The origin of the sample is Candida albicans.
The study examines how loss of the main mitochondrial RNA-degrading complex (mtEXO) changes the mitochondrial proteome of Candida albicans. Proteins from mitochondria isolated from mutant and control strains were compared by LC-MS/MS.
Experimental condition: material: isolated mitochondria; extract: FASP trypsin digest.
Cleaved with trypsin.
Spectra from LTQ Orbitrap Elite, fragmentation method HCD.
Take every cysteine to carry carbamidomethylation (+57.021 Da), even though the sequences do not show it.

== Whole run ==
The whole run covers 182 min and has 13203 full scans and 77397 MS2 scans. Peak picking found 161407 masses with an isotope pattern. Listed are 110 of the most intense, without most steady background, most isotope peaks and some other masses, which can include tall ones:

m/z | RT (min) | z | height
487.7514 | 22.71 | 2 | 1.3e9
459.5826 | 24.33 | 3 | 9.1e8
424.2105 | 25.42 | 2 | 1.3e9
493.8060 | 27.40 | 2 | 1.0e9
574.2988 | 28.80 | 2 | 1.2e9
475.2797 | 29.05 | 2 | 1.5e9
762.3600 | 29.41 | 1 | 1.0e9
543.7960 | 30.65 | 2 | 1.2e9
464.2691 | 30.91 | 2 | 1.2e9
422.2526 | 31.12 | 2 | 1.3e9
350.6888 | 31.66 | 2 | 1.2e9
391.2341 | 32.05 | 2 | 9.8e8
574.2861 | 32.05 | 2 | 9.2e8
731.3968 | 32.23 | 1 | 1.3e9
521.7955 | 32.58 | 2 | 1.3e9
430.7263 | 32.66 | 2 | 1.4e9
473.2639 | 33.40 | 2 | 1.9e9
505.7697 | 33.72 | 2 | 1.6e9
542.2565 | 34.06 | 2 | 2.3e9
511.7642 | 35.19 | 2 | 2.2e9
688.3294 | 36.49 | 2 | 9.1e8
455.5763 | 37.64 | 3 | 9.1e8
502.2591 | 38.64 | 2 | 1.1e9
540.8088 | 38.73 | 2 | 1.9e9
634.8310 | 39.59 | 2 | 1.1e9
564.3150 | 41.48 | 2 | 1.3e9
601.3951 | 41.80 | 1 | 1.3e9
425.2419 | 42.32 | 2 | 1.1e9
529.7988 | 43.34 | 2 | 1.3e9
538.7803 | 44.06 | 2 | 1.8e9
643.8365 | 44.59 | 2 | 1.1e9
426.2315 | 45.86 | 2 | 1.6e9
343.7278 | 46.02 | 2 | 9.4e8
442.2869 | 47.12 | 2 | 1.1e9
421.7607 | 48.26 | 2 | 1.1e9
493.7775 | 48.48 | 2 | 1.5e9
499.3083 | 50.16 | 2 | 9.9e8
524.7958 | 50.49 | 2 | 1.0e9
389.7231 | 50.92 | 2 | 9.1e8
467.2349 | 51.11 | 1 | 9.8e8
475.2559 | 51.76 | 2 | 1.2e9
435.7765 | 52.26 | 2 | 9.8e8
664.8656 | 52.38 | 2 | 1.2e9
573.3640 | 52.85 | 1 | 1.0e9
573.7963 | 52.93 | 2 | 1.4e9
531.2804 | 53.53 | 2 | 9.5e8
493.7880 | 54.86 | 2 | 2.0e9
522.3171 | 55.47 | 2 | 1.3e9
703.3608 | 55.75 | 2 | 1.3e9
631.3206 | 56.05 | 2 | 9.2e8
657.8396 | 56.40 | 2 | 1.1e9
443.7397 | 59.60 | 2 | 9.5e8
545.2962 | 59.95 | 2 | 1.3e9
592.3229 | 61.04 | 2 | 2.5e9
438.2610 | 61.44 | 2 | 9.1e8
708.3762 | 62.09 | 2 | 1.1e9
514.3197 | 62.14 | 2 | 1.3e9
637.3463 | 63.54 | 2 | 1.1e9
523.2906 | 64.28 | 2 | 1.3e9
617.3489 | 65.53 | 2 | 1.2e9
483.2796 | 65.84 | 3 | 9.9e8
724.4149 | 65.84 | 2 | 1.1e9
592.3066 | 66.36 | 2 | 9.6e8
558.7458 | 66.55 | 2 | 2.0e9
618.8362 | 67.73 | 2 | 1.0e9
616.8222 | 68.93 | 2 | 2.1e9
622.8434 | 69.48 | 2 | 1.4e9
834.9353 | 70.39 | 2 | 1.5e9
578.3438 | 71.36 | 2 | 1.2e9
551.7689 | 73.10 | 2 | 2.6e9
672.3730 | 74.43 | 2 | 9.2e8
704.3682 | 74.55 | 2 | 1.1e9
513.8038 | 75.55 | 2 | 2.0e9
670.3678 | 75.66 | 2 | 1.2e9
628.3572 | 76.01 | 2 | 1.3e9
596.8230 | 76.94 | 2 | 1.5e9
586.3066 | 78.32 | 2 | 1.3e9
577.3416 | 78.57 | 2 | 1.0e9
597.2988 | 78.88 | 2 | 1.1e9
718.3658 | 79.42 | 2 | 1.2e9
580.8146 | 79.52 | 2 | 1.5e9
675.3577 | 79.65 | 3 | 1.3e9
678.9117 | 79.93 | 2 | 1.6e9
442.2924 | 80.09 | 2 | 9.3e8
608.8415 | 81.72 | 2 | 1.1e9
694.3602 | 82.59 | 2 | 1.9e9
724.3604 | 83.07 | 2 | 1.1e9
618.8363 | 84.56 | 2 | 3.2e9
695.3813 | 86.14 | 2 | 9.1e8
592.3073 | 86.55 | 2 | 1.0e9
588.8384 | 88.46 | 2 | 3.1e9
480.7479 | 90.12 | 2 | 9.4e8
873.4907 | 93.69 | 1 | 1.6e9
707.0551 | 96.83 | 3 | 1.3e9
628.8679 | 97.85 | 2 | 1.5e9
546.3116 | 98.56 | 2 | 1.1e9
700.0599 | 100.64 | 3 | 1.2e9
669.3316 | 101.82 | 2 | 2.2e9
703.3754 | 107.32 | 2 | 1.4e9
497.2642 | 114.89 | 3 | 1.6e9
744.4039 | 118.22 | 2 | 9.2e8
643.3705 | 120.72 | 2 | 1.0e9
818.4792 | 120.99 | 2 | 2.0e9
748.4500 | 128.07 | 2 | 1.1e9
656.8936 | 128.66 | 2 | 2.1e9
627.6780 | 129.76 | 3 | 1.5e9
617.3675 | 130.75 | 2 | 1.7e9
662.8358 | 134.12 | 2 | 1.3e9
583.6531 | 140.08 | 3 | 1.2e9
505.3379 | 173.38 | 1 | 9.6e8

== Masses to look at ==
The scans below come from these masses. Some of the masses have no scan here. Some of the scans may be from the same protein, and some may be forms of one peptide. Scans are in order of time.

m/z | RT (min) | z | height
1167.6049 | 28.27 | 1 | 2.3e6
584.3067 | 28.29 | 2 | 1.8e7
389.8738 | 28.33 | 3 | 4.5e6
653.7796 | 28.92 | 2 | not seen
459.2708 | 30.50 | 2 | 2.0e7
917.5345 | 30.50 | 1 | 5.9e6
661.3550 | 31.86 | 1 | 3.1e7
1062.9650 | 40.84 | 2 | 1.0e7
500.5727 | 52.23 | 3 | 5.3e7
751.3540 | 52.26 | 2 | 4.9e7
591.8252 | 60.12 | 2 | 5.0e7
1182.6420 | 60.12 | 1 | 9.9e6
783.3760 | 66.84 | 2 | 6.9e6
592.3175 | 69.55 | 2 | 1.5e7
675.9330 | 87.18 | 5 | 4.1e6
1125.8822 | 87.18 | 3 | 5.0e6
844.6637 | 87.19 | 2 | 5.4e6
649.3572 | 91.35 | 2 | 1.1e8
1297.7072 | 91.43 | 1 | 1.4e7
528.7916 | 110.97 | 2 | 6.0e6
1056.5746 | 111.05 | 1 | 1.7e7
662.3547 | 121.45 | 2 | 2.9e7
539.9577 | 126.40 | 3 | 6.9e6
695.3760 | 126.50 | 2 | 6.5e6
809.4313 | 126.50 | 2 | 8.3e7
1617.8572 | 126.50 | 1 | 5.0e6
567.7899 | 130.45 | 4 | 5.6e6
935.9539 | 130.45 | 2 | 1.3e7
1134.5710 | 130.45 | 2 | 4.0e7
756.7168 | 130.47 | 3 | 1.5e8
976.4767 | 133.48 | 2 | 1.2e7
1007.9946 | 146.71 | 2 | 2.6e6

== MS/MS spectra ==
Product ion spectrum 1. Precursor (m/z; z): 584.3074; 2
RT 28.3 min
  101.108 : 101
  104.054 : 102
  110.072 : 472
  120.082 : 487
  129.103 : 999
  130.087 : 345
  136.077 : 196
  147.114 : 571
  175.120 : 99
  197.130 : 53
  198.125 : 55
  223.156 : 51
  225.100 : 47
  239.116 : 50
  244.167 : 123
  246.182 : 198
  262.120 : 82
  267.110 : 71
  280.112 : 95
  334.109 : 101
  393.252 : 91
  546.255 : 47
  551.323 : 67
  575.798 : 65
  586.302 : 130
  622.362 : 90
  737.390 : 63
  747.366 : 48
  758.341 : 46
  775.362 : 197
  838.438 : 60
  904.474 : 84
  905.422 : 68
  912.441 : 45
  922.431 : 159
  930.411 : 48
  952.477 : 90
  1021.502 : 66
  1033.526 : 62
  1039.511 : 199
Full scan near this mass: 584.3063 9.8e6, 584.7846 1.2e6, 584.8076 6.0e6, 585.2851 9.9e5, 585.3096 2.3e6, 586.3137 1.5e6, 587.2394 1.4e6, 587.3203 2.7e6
Putative peptide: KSNTDASAFVK, 0.99
Ions assigned: 147.114 = y1 +K, 246.182 = y2 +V, 393.252 = y3 +F, 551.323 = y5 +SA, 622.362 = y6 +A, 737.390 = y7 +D, 838.438 = y8 +T, 952.477 = y9 +N, 1039.511 = y10 +S, 546.255 = b5, 775.362 = b8 +ASA, 922.431 = b9 +F, 1021.502 = b10 +V, 129.103 = y1-H2O, 130.087 = y1-NH3, 198.125 = b2-H2O, 758.341 = b8-NH3, 101.108 = a1, 747.366 = a8, 575.798 = precursor-NH3++, 120.082 = immonium F

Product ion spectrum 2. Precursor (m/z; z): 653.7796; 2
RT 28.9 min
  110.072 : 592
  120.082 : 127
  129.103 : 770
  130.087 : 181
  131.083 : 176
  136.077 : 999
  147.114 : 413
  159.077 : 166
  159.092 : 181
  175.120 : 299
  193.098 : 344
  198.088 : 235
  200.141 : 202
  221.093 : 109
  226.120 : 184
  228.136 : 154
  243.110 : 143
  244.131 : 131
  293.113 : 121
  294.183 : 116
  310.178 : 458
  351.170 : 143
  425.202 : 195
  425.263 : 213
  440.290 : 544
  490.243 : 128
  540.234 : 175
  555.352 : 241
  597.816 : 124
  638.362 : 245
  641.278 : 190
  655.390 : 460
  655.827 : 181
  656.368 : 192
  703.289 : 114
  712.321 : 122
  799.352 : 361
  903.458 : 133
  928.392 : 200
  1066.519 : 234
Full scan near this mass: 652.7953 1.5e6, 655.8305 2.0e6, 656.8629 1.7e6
Putative peptide: ASGYESATN(+0.98)DYK, 0.99
Ions assigned: 147.114 = y1 +K, 310.178 = y2 +Y, 425.202 = y3 +D, 540.234 = y4 +N(+0.98), 641.278 = y5 +T, 712.321 = y6 +A, 799.352 = y7 +S, 928.392 = y8 +E, 159.077 = b2 +AS, 129.103 = y1-H2O, 130.087 = y1-NH3, 198.088 = b3-H2O, 131.083 = a2, 136.077 = immonium Y

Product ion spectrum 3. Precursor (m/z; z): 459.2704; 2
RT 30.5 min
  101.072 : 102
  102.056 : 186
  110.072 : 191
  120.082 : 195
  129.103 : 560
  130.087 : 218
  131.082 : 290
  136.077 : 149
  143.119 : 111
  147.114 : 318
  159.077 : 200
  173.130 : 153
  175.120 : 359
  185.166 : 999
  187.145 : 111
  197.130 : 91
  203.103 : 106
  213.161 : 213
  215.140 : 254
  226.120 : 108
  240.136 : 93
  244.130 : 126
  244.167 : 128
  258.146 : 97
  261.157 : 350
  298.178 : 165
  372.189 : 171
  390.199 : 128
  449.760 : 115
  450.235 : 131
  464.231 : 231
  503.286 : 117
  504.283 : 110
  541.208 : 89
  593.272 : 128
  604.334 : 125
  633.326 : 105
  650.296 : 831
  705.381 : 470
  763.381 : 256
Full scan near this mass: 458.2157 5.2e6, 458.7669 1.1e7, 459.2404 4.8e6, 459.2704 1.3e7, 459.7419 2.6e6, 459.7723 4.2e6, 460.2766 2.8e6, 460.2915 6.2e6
Putative peptide: VITTIENK, 0.99
Ions assigned: 147.114 = y1 +K, 261.157 = y2 +N, 390.199 = y3 +E, 503.286 = y4 +I, 604.334 = y5 +T, 705.381 = y6 +T, 213.161 = b2 +VI, 129.103 = y1-H2O, 130.087 = y1-NH3, 244.130 = y2-NH3, 372.189 = y3-H2O, 185.166 = a2, 102.056 = immonium E

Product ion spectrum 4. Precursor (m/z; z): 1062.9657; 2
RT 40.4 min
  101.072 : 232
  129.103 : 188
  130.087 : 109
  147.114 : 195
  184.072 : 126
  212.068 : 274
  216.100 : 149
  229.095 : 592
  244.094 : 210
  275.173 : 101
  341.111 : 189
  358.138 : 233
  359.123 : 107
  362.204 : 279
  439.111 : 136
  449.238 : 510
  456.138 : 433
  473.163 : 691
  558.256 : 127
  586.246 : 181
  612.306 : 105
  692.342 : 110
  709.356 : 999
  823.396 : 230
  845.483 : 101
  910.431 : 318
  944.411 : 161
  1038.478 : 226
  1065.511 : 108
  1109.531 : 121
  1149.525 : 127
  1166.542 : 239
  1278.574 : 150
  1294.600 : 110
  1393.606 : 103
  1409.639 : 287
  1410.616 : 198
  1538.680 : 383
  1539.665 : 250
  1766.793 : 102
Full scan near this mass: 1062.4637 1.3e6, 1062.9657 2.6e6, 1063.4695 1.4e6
Putative peptide: NNEDIEDQQQSNPYSSQK at M+1, 0.99
Ions assigned: 147.114 = y1 +K, 275.173 = y2 +Q, 362.204 = y3 +S, 449.238 = y4 +S, 612.306 = y5 +Y, 709.356 = y6 +P, 823.396 = y7 +N, 910.431 = y8 +S, 1166.542 = y10 +QQ, 1294.600 = y11 +Q, 1409.639 = y12 +D, 1538.680 = y13 +E, 1766.793 = y15 +DI, 229.095 = b2 +NN, 358.138 = b3 +E, 473.163 = b4 +D, 586.246 = b5 +I, 129.103 = y1-H2O, 130.087 = y1-NH3, 1149.525 = y10-NH3, 212.068 = b2-NH3, 341.111 = b3-NH3, 456.138 = b4-NH3, 558.256 = a5, 216.100 = internal-QS, 244.094 = internal-NE, 359.123 = internal-NED, 101.072 = immonium Q

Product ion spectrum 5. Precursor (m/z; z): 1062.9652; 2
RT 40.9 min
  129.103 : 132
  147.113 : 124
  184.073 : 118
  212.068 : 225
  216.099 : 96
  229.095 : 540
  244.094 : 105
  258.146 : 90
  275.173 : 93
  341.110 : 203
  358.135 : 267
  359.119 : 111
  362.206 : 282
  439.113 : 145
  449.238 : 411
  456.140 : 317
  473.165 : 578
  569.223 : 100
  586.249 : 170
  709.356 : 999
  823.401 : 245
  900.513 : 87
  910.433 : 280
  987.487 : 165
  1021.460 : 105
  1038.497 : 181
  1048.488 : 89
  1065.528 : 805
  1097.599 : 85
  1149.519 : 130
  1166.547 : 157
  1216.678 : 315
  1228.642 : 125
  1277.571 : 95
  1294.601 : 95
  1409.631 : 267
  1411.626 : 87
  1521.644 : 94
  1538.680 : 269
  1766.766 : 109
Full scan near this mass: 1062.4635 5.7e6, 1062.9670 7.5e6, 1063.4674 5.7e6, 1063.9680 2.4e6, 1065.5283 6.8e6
Putative peptide: NNEDIEDQQQSNPYSSQK at M+1, 0.99
Ions assigned: 147.113 = y1 +K, 275.173 = y2 +Q, 362.206 = y3 +S, 449.238 = y4 +S, 709.356 = y6 +PY, 823.401 = y7 +N, 910.433 = y8 +S, 1038.497 = y9 +Q, 1166.547 = y10 +Q, 1294.601 = y11 +Q, 1409.631 = y12 +D, 1538.680 = y13 +E, 229.095 = b2 +NN, 358.135 = b3 +E, 473.165 = b4 +D, 586.249 = b5 +I, 129.103 = y1-H2O, 258.146 = y2-NH3, 1021.460 = y9-NH3, 1149.519 = y10-NH3, 1277.571 = y11-NH3, 1521.644 = y13-NH3, 212.068 = b2-NH3, 341.110 = b3-NH3, 456.140 = b4-NH3, 569.223 = b5-NH3, 216.099 = internal-QS, 244.094 = internal-NE, 359.119 = internal-NED

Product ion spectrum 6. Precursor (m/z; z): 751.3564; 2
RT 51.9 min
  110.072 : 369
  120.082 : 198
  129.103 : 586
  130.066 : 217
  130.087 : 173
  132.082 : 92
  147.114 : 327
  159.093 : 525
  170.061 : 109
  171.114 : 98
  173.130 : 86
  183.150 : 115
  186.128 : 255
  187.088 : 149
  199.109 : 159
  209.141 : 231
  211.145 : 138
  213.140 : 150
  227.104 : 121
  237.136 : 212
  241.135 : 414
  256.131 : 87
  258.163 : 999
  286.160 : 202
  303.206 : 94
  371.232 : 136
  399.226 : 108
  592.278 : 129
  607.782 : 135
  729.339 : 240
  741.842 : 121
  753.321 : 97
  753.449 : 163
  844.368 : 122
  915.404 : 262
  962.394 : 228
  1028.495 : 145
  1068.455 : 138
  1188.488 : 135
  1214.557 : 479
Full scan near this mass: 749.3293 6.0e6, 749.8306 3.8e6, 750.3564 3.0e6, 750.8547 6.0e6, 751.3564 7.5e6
Putative peptide: WVGEIADHCEGVK at M+2, 0.99
Ions assigned: 147.114 = y1 +K, 303.206 = y3 +GV, 592.278 = y5 +CE, 729.339 = y6 +H, 844.368 = y7 +D, 915.404 = y8 +A, 1028.495 = y9 +I, 1214.557 = y11 +GE, 607.782 = y11++, 286.160 = b2 +WV, 1068.455 = b9, 129.103 = y1-H2O, 130.087 = y1-NH3, 258.163 = a2, 741.842 = precursor-NH3++, 399.226 = internal-VGEI, 110.072 = immonium H, 159.093 = immonium W

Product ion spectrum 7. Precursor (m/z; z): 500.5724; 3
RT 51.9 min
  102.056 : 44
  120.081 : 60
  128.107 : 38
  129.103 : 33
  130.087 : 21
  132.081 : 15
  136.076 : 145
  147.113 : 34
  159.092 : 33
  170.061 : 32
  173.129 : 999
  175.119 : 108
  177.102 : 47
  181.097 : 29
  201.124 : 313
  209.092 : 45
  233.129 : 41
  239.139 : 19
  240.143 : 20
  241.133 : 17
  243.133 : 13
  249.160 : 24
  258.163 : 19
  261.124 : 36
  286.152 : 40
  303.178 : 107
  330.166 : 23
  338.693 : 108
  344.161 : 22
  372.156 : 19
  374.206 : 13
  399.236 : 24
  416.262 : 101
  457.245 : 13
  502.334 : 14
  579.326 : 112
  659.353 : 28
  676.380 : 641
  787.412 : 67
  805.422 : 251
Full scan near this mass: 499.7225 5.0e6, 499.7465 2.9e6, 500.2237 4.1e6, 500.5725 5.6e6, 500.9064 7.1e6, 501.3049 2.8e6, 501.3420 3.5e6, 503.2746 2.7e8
Putative peptide: WVGEIADHCEGVK, 0.60
Ions assigned: 147.113 = y1 +K, 286.152 = b2 +WV, 129.103 = y1-H2O, 130.087 = y1-NH3, 258.163 = a2, 102.056 = immonium E, 159.092 = immonium W

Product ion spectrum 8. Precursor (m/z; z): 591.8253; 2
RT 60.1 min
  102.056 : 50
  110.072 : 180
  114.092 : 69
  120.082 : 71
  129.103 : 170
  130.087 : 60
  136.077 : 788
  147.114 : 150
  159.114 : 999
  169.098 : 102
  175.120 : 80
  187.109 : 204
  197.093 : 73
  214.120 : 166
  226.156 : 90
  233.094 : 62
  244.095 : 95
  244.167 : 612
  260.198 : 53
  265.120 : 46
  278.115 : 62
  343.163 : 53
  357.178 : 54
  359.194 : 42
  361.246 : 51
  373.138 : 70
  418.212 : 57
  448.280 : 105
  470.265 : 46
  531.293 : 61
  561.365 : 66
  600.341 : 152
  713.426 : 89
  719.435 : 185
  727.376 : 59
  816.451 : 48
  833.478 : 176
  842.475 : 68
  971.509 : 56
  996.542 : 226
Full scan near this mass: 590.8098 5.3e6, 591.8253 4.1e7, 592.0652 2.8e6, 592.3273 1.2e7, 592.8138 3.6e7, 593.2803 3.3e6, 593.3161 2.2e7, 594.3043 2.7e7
Putative peptide: SVYNGTLSTLK, 0.99
Ions assigned: 147.114 = y1 +K, 260.198 = y2 +L, 361.246 = y3 +T, 448.280 = y4 +S, 561.365 = y5 +L, 719.435 = y7 +GT, 833.478 = y8 +N, 996.542 = y9 +Y, 187.109 = b2 +SV, 129.103 = y1-H2O, 130.087 = y1-NH3, 816.451 = y8-NH3, 169.098 = b2-H2O, 159.114 = a2, 278.115 = internal-YN, 136.077 = immonium Y
Likely co-fragmented peptide: VNEELGALDPK (2+), giving 214.120 = b2, 244.167 = y2, 343.163 = b3, 359.194 = y3, 600.341 = y6, 713.426 = y7, 971.509 = y9

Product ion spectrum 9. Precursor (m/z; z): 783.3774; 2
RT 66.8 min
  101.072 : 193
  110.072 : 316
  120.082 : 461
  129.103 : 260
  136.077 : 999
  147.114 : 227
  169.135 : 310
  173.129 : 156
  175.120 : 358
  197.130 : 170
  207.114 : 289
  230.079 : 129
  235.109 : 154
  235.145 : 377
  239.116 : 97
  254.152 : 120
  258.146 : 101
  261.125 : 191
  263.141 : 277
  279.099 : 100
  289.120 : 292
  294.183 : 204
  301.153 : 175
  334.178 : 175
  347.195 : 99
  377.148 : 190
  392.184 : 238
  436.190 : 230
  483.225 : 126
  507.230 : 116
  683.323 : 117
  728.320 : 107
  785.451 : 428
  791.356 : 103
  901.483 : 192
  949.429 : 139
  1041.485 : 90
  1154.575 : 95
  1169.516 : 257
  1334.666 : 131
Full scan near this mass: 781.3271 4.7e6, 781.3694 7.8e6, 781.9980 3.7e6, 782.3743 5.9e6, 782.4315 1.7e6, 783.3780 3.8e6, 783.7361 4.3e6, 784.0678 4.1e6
Putative peptide: SIPVGYSAN(+0.98)DDSAIR, 0.65
Ions assigned: 175.120 = y1 +R, 791.356 = y7, 949.429 = y9 +SA, 1169.516 = y11 +GY, 683.323 = y13++ +PV, 173.129 = a2, 254.152 = internal-PVG, 136.077 = immonium Y

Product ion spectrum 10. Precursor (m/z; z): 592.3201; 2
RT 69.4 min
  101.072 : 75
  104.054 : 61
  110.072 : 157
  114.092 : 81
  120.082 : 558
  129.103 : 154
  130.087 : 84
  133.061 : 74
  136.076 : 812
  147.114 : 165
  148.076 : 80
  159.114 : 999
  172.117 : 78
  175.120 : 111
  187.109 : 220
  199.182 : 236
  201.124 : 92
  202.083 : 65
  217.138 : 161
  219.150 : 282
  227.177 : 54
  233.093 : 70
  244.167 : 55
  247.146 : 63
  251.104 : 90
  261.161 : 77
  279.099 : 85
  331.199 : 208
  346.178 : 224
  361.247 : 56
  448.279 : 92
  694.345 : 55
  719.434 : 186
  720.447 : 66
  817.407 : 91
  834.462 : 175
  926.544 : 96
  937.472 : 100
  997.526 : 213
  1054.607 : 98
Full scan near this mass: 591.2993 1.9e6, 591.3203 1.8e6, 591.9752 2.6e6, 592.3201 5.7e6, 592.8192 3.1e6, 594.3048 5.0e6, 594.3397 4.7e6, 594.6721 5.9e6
Compared with scan 8, this peptide measures about 0.99 Da heavier. The peaks in common include that scan's b2, y1, y3, y4 and y7. Shifted by that mass: that scan's y8 to 834.462, y9 to 997.526.
Putative peptide: SVYN(+0.98)GTLSTLK, 0.75
Ions assigned: 147.114 = y1 +K, 361.247 = y3 +TL, 448.279 = y4 +S, 719.434 = y7 +GTL, 834.462 = y8 +N(+0.98), 997.526 = y9 +Y, 187.109 = b2 +SV, 129.103 = y1-H2O, 130.087 = y1-NH3, 159.114 = a2, 201.124 = internal-LS, 251.104 = internal-YN(+0.98)-CO, 279.099 = internal-YN(+0.98), 136.076 = immonium Y

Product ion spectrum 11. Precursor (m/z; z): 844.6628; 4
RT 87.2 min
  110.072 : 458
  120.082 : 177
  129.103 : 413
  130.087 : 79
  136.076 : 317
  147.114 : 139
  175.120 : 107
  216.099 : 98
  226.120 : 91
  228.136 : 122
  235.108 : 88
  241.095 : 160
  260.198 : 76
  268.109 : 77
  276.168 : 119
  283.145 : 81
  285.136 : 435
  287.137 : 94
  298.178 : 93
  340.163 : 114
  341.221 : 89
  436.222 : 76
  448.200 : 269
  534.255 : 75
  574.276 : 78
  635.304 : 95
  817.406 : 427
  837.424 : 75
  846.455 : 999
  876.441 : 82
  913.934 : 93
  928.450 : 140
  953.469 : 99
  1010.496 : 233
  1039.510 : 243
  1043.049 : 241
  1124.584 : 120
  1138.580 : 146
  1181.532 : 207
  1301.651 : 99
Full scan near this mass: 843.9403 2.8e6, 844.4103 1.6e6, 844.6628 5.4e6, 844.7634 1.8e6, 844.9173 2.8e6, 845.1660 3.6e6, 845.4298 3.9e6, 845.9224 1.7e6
Putative peptide: GSVGYKPLFNQDIEHGAANAASHGSSAFVGETR at M+1, 0.50 / GSVGYKPLFN(+0.98)QDIEHGAANAASHGSSAFVGETR, 0.05
Ions assigned (best match): 175.120 = y1 +R, 276.168 = y2 +T, 953.469 = y9, 1010.496 = y10 +G, 574.276 = y11++ +H, 913.934 = y19++, 928.450 = y27+++, 226.120 = b3-H2O, 110.072 = immonium H, 120.082 = immonium F, 136.076 = immonium Y

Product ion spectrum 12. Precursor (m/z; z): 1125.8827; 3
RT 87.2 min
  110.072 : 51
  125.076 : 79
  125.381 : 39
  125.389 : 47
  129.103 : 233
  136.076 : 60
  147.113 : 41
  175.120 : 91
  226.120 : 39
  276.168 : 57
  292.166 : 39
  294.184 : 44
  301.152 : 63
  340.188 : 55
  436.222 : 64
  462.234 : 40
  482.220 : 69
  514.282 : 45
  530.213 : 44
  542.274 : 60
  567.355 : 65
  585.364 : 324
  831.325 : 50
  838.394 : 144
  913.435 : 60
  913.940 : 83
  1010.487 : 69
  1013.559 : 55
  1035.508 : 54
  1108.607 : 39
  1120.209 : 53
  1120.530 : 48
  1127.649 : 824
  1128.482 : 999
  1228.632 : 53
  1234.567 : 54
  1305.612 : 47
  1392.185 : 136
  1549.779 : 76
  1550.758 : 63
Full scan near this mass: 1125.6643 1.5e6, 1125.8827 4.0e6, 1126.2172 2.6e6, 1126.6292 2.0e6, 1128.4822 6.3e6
Putative peptide: GSVGYKPLFNQDIEHGAANAASHGSSAFVGETR at M+1, 0.90
Ions assigned: 175.120 = y1 +R, 276.168 = y2 +T, 462.234 = y4 +GE, 1010.487 = y10, 1234.567 = y12 +SH, 1305.612 = y13 +A, 913.940 = y19++, 1392.185 = y27++, 301.152 = b4, 1035.508 = b20++, 226.120 = b3-H2O, 110.072 = immonium H, 136.076 = immonium Y

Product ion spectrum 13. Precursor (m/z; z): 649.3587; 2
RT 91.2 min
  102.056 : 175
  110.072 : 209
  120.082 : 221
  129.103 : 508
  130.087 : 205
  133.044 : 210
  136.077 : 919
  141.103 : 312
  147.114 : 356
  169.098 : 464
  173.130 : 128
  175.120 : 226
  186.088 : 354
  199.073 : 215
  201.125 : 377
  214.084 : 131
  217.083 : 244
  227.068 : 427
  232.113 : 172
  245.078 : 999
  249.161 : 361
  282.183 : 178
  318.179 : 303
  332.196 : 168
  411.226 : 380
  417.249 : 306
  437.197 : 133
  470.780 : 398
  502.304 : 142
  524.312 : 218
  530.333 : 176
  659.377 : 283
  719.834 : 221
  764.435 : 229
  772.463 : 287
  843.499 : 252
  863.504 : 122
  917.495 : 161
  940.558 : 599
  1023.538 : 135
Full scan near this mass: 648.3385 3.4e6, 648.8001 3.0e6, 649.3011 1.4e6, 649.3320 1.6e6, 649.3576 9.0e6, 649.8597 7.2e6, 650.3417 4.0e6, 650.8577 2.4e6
Putative peptide: EDLPAIEIVGNK, 0.99
Ions assigned: 147.114 = y1 +K, 318.179 = y3 +GN, 417.249 = y4 +V, 530.333 = y5 +I, 659.377 = y6 +E, 772.463 = y7 +I, 843.499 = y8 +A, 940.558 = y9 +P, 470.780 = y9++, 245.078 = b2 +ED, 129.103 = y1-H2O, 130.087 = y1-NH3, 227.068 = b2-H2O, 102.056 = a1, 217.083 = a2, 141.103 = internal-PA-CO, 169.098 = internal-PA, 282.183 = internal-LPA, 411.226 = internal-PAIE, 524.312 = internal-PAIEI

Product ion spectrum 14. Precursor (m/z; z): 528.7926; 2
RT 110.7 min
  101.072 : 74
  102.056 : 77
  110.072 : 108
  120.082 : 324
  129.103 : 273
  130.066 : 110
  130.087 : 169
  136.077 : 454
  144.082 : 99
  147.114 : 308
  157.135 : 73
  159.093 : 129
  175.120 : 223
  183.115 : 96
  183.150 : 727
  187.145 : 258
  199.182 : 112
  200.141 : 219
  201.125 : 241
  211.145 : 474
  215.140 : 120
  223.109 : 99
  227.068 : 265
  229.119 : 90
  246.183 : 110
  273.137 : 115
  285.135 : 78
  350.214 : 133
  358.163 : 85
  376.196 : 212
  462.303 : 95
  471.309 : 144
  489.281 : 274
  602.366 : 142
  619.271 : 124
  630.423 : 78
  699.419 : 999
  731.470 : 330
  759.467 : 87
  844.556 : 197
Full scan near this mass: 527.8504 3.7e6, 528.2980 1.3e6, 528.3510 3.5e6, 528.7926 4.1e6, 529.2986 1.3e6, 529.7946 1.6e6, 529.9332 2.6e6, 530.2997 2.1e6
Putative peptide: (+42.01)-SDLPLLGGSR, 0.99
Ions assigned: 175.120 = y1 +R, 376.196 = y4 +GGS, 489.281 = y5 +L, 602.366 = y6 +L, 699.419 = y7 +P, 350.214 = y7++, 358.163 = b3 +(+42.01)-SDL, 227.068 = b2-H2O, 102.056 = a1

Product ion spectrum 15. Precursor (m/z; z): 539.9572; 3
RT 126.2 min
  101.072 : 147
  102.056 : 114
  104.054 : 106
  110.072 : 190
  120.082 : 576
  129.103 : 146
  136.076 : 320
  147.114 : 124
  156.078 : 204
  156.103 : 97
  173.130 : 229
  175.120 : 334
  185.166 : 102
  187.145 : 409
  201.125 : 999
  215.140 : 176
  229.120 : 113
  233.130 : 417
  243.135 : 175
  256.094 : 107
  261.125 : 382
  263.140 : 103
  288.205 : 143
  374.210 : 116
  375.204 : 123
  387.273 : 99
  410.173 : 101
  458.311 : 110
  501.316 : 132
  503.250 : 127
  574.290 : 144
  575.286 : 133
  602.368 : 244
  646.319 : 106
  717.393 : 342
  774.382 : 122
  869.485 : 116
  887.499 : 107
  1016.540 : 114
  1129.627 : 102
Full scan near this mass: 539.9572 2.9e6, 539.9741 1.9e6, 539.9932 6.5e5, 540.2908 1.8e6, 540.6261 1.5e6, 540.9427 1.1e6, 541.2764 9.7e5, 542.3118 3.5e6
Putative peptide: DIPYLEAVDTNVIR, 0.99
Ions assigned: 175.120 = y1 +R, 288.205 = y2 +I, 387.273 = y3 +V, 501.316 = y4 +N, 602.368 = y5 +T, 717.393 = y6 +D, 887.499 = y8 +AV, 1016.540 = y9 +E, 1129.627 = y10 +L, 229.120 = b2 +DI, 869.485 = y8-H2O, 201.125 = a2, 374.210 = internal-IPY, 503.250 = internal-PYLE, 574.290 = internal-PYLEA, 102.056 = immonium E, 136.076 = immonium Y

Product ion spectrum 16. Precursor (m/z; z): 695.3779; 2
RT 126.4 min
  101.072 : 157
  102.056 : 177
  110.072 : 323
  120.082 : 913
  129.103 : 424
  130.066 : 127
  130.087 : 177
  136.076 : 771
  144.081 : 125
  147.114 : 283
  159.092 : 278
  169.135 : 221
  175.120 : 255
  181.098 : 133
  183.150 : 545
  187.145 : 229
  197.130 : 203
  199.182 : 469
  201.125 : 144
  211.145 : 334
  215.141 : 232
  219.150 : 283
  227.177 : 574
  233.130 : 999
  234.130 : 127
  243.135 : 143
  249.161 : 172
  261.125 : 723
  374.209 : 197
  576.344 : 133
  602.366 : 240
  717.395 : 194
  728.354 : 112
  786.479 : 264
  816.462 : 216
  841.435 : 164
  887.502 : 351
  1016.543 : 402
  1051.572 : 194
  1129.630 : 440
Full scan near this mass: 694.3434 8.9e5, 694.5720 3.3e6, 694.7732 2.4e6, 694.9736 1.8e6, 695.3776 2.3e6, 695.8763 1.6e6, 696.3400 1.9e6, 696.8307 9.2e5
Relative to scan 15, the neutral mass is about 228.11 Da lighter. Shared peaks include that scan's y1, y5, y6, y8, y9 and y10.
Putative peptide: PYLEAVDTNVIR, 0.99
Ions assigned: 175.120 = y1 +R, 602.366 = y5, 717.395 = y6 +D, 816.462 = y7 +V, 887.502 = y8 +A, 1016.543 = y9 +E, 1129.630 = y10 +L, 261.125 = b2 +PY, 374.209 = b3 +L, 233.130 = a2, 102.056 = immonium E, 136.076 = immonium Y

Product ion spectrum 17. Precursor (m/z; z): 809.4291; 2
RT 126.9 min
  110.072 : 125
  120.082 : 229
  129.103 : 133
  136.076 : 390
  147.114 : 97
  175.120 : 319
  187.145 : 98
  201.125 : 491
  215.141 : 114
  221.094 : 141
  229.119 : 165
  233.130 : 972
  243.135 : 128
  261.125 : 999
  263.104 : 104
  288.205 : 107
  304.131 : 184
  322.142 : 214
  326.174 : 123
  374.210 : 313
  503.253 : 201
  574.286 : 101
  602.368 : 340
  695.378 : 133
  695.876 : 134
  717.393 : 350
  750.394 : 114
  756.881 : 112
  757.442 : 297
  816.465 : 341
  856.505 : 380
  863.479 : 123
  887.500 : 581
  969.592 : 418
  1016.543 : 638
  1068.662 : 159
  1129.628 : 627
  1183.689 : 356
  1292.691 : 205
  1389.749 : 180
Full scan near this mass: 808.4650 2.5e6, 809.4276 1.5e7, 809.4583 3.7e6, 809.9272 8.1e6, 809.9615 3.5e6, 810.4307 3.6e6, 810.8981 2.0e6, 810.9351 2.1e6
The same neutral mass as scan 15, in a different charge state. Shared peaks include scan 15's b2, y1, y2, y5, y6, y8, y9 and y10.
Putative peptide: DIPYLEAVDTNVIR, 0.99
Ions assigned: 175.120 = y1 +R, 288.205 = y2 +I, 602.368 = y5 +TNV, 717.393 = y6 +D, 816.465 = y7 +V, 887.500 = y8 +A, 1016.543 = y9 +E, 1129.628 = y10 +L, 1292.691 = y11 +Y, 1389.749 = y12 +P, 695.378 = y12++, 229.119 = b2 +DI, 326.174 = b3 +P, 201.125 = a2, 215.141 = internal-LE-CO, 233.130 = internal-PY-CO, 243.135 = internal-LE, 261.125 = internal-PY, 374.210 = internal-IPY, 503.253 = internal-PYLE, 136.076 = immonium Y, 695.876 = y12++ 13C

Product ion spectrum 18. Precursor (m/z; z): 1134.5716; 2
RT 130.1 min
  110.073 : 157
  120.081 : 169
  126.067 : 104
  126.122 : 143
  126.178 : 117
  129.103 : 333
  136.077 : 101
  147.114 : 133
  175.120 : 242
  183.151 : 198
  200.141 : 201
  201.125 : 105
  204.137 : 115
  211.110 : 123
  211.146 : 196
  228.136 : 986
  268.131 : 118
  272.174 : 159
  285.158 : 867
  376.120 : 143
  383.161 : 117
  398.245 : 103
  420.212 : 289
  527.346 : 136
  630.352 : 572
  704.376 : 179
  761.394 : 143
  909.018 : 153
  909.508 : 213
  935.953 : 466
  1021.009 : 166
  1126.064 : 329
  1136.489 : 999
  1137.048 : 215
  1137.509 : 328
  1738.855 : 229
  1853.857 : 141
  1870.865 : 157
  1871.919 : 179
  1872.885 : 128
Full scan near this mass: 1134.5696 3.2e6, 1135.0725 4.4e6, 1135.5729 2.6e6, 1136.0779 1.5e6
Putative peptide: NLGIPIFFSEYGCNEVRPR, 0.90
Ions assigned: 175.120 = y1 +R, 272.174 = y2 +P, 527.346 = y4 +VR, 935.953 = y15++, 1021.009 = y17++ +GI, 228.136 = b2 +NL, 285.158 = b3 +G, 398.245 = b4 +I, 211.110 = b2-NH3, 268.131 = b3-NH3, 200.141 = a2, 1126.064 = precursor-NH3++, 183.151 = internal-IP-CO, 211.146 = internal-IP, 120.081 = immonium F, 136.077 = immonium Y

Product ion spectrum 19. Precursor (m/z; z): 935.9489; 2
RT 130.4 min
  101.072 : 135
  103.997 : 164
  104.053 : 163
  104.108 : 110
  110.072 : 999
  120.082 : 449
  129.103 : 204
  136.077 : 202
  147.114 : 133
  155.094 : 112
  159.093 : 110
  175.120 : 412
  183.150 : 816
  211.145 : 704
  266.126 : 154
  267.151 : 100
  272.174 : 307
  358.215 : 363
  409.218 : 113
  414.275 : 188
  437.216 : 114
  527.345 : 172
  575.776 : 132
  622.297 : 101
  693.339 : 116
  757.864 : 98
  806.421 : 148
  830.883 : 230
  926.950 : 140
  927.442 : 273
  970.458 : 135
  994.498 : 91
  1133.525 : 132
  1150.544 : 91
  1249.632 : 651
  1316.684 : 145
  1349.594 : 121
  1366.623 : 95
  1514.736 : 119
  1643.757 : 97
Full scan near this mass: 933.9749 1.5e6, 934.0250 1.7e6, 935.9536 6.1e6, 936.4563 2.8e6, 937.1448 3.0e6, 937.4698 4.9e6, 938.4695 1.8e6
Relative to scan 18, the neutral mass is about 397.25 Da lighter. The two peak together, so the shorter may have broken off the longer in the ion source. The peaks in common include that scan's y1, y2 and y4.
Putative peptide: PIFFSEYGCNEVRPR, 0.99
Ions assigned: 175.120 = y1 +R, 272.174 = y2 +P, 527.345 = y4 +VR, 1150.544 = y9, 575.776 = y9++, 1366.623 = y11 +SE, 830.883 = y13++ +FF, 211.145 = b2 +PI, 358.215 = b3 +F, 970.458 = y8-NH3, 1133.525 = y9-NH3, 1349.594 = y11-NH3, 183.150 = a2, 926.950 = precursor-H2O++, 927.442 = precursor-NH3++, 120.082 = immonium F, 136.077 = immonium Y

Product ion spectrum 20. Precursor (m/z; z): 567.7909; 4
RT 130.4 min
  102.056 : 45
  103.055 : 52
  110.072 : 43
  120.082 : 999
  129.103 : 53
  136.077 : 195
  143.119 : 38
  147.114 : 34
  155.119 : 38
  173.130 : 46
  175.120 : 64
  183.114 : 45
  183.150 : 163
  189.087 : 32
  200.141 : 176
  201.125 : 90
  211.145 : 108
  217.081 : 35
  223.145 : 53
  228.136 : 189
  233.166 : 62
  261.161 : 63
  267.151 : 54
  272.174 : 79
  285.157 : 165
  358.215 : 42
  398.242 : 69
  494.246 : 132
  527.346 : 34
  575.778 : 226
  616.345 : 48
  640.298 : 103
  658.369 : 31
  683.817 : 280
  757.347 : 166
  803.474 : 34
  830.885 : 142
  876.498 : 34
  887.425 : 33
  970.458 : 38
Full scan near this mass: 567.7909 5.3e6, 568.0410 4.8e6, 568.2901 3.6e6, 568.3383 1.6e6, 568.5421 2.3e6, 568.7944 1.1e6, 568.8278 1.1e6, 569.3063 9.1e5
Same neutral mass as scan 18, at another charge and at about the same time. Shared peaks include that scan's b2, b3, b4, y1, y2 and y4.
Putative peptide: NLGIPIFFSEYGCNEVRPR, 0.99
Ions assigned: 175.120 = y1 +R, 272.174 = y2 +P, 527.346 = y4 +VR, 494.246 = y8++, 575.778 = y9++ +Y, 640.298 = y10++ +E, 683.817 = y11++ +S, 757.347 = y12++ +F, 830.885 = y13++ +F, 887.425 = y14++ +I, 228.136 = b2 +NL, 285.157 = b3 +G, 398.242 = b4 +I, 970.458 = y8-NH3, 200.141 = a2, 183.150 = internal-IP-CO, 189.087 = internal-SE-CO, 211.145 = internal-IP, 217.081 = internal-SE, 233.166 = internal-IF-CO, 261.161 = internal-IF, 358.215 = internal-PIF, 102.056 = immonium E, 120.082 = immonium F, 136.077 = immonium Y

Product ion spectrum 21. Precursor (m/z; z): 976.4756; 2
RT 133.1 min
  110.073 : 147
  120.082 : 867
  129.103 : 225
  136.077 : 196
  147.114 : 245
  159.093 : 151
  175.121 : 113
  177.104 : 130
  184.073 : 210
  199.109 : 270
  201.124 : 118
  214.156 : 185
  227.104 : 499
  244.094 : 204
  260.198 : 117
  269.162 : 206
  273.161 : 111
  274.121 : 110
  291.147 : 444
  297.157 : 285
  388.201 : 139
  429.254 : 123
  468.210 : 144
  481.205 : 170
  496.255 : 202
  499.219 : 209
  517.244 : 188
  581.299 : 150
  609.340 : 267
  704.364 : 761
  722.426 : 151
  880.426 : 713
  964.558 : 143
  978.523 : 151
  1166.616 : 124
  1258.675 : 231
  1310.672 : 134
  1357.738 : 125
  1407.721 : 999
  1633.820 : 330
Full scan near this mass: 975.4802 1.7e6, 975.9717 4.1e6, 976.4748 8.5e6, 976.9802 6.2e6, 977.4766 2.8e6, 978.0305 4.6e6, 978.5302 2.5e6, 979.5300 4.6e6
Putative peptide: GGGFPEPGSSDELILSFSR, 0.99
Ions assigned: 175.121 = y1 +R, 496.255 = y4 +SFS, 609.340 = y5 +L, 722.426 = y6 +I, 964.558 = y8 +EL, 1166.616 = y10 +SD, 1310.672 = y12 +GS, 1407.721 = y13 +P, 704.364 = y13++, 1633.820 = y15 +PE, 468.210 = internal-PEPGS, 120.082 = immonium F

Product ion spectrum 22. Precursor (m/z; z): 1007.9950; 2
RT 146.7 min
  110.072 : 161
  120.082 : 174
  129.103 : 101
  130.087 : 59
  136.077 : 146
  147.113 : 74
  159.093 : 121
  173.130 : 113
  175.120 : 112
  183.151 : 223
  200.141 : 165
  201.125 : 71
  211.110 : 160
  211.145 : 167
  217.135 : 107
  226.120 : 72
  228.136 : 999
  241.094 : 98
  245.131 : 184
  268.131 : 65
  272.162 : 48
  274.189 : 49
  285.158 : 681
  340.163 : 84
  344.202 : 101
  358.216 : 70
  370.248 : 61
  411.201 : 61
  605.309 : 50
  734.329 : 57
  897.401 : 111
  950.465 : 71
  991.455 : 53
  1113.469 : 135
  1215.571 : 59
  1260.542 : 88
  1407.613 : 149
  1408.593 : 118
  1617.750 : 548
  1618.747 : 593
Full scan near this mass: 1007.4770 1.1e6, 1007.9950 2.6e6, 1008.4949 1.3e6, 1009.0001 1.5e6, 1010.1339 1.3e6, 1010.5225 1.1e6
Compared with scan 18, the neutral mass is about 253.15 Da lighter. Recurring here: that scan's b2, b3 and y1. Moved by the same mass: scan 18's y4 to 274.189 (y2 here).
Putative peptide: NLGIPIFFSEYGCNEVR, 0.99
Ions assigned: 175.120 = y1 +R, 274.189 = y2 +V, 734.329 = y6, 897.401 = y7 +Y, 1113.469 = y9 +SE, 1260.542 = y10 +F, 1407.613 = y11 +F, 1617.750 = y13 +PI, 228.136 = b2 +NL, 285.158 = b3 +G, 211.110 = b2-NH3, 268.131 = b3-NH3, 200.141 = a2, 183.151 = internal-IP-CO, 211.145 = internal-IP, 358.216 = internal-PIF, 120.082 = immonium F, 136.077 = immonium Y, 1618.747 = y13 13C

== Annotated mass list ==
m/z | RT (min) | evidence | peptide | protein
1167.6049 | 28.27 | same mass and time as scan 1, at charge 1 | KSNTDASAFVK | PHR2
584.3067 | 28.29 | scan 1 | KSNTDASAFVK | PHR2
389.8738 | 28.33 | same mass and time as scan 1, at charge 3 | KSNTDASAFVK | PHR2
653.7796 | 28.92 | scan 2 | ASGYESATN(+0.98)DYK | PHR2
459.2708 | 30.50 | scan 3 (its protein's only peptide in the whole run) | VITTIENK | RBD2 (rests on one peptide)
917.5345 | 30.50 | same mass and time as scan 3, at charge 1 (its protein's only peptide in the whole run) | VITTIENK | RBD2 (rests on one peptide)
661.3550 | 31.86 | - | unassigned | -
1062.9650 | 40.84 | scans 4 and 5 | NNEDIEDQQQSNPYSSQK at M+1 | RHO3
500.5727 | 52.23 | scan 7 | WVGEIADHCEGVK (uncertain) | RHO3, if the peptide is right
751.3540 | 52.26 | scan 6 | WVGEIADHCEGVK at M+2 | RHO3
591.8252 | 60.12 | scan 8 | SVYNGTLSTLK | VCX1
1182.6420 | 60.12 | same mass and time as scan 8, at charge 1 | SVYNGTLSTLK | VCX1
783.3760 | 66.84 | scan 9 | SIPVGYSAN(+0.98)DDSAIR (uncertain) | PHR2, if the peptide is right
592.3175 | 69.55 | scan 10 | SVYN(+0.98)GTLSTLK (uncertain) | VCX1, if the peptide is right
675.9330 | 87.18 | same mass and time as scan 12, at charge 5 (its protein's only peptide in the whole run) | GSVGYKPLFNQDIEHGAANAASHGSSAFVGETR at M+1 | RBD2 (rests on one peptide)
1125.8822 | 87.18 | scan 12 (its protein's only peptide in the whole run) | GSVGYKPLFNQDIEHGAANAASHGSSAFVGETR at M+1 | RBD2 (rests on one peptide)
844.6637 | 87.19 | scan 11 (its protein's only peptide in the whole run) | GSVGYKPLFNQDIEHGAANAASHGSSAFVGETR at M+1 (only a guess) | RBD2, if the peptide is right (rests on one peptide)
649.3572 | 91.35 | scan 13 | EDLPAIEIVGNK | PHR2
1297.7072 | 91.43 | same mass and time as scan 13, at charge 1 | EDLPAIEIVGNK | PHR2
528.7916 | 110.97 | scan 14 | (+42.01)-SDLPLLGGSR | VCX1
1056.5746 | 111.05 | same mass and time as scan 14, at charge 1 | (+42.01)-SDLPLLGGSR | VCX1
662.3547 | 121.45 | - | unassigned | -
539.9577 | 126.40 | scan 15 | DIPYLEAVDTNVIR | PHR2
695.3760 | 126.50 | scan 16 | PYLEAVDTNVIR | PHR2
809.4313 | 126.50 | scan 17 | DIPYLEAVDTNVIR | PHR2
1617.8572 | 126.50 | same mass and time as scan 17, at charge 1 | DIPYLEAVDTNVIR | PHR2
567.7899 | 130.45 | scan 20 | NLGIPIFFSEYGCNEVRPR | PHR2
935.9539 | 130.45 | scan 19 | PIFFSEYGCNEVRPR | PHR2
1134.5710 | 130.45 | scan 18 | NLGIPIFFSEYGCNEVRPR | PHR2
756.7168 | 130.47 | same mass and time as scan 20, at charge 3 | NLGIPIFFSEYGCNEVRPR | PHR2
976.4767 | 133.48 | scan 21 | GGGFPEPGSSDELILSFSR | VCX1
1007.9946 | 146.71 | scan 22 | NLGIPIFFSEYGCNEVR | PHR2

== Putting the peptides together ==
- Scans 1, 2, 13, 15, 16, 17, 18, 19, 20 and 22: 8 peptides of pH-responsive protein 2 (PHR2, O13318). These scans cover residues 23-34, 75-88, 164-174 and 239-269 of its 544 residues. Scan 9 may belong here too.
- Scans 3 and 12: 2 peptides of Rhomboid-type serine protease 2 (RBD2, Q5AH12). These scans cover residues 211-218 and 243-275 of its 284 residues. Scan 11 may belong here too.
- Scans 4, 5 and 6: 2 peptides of GTP-binding protein RHO3 (RHO3, A0A1D8PH96). These scans cover residues 106-118 and 130-147 of its 210 residues. Scan 7 may belong here too.
- Scans 8, 14 and 21: 3 peptides of Vacuolar calcium ion transporter (VCX1, Q59QB4). These scans cover residues 2-11, 23-33 and 186-204 of its 416 residues. Scan 10 may belong here too.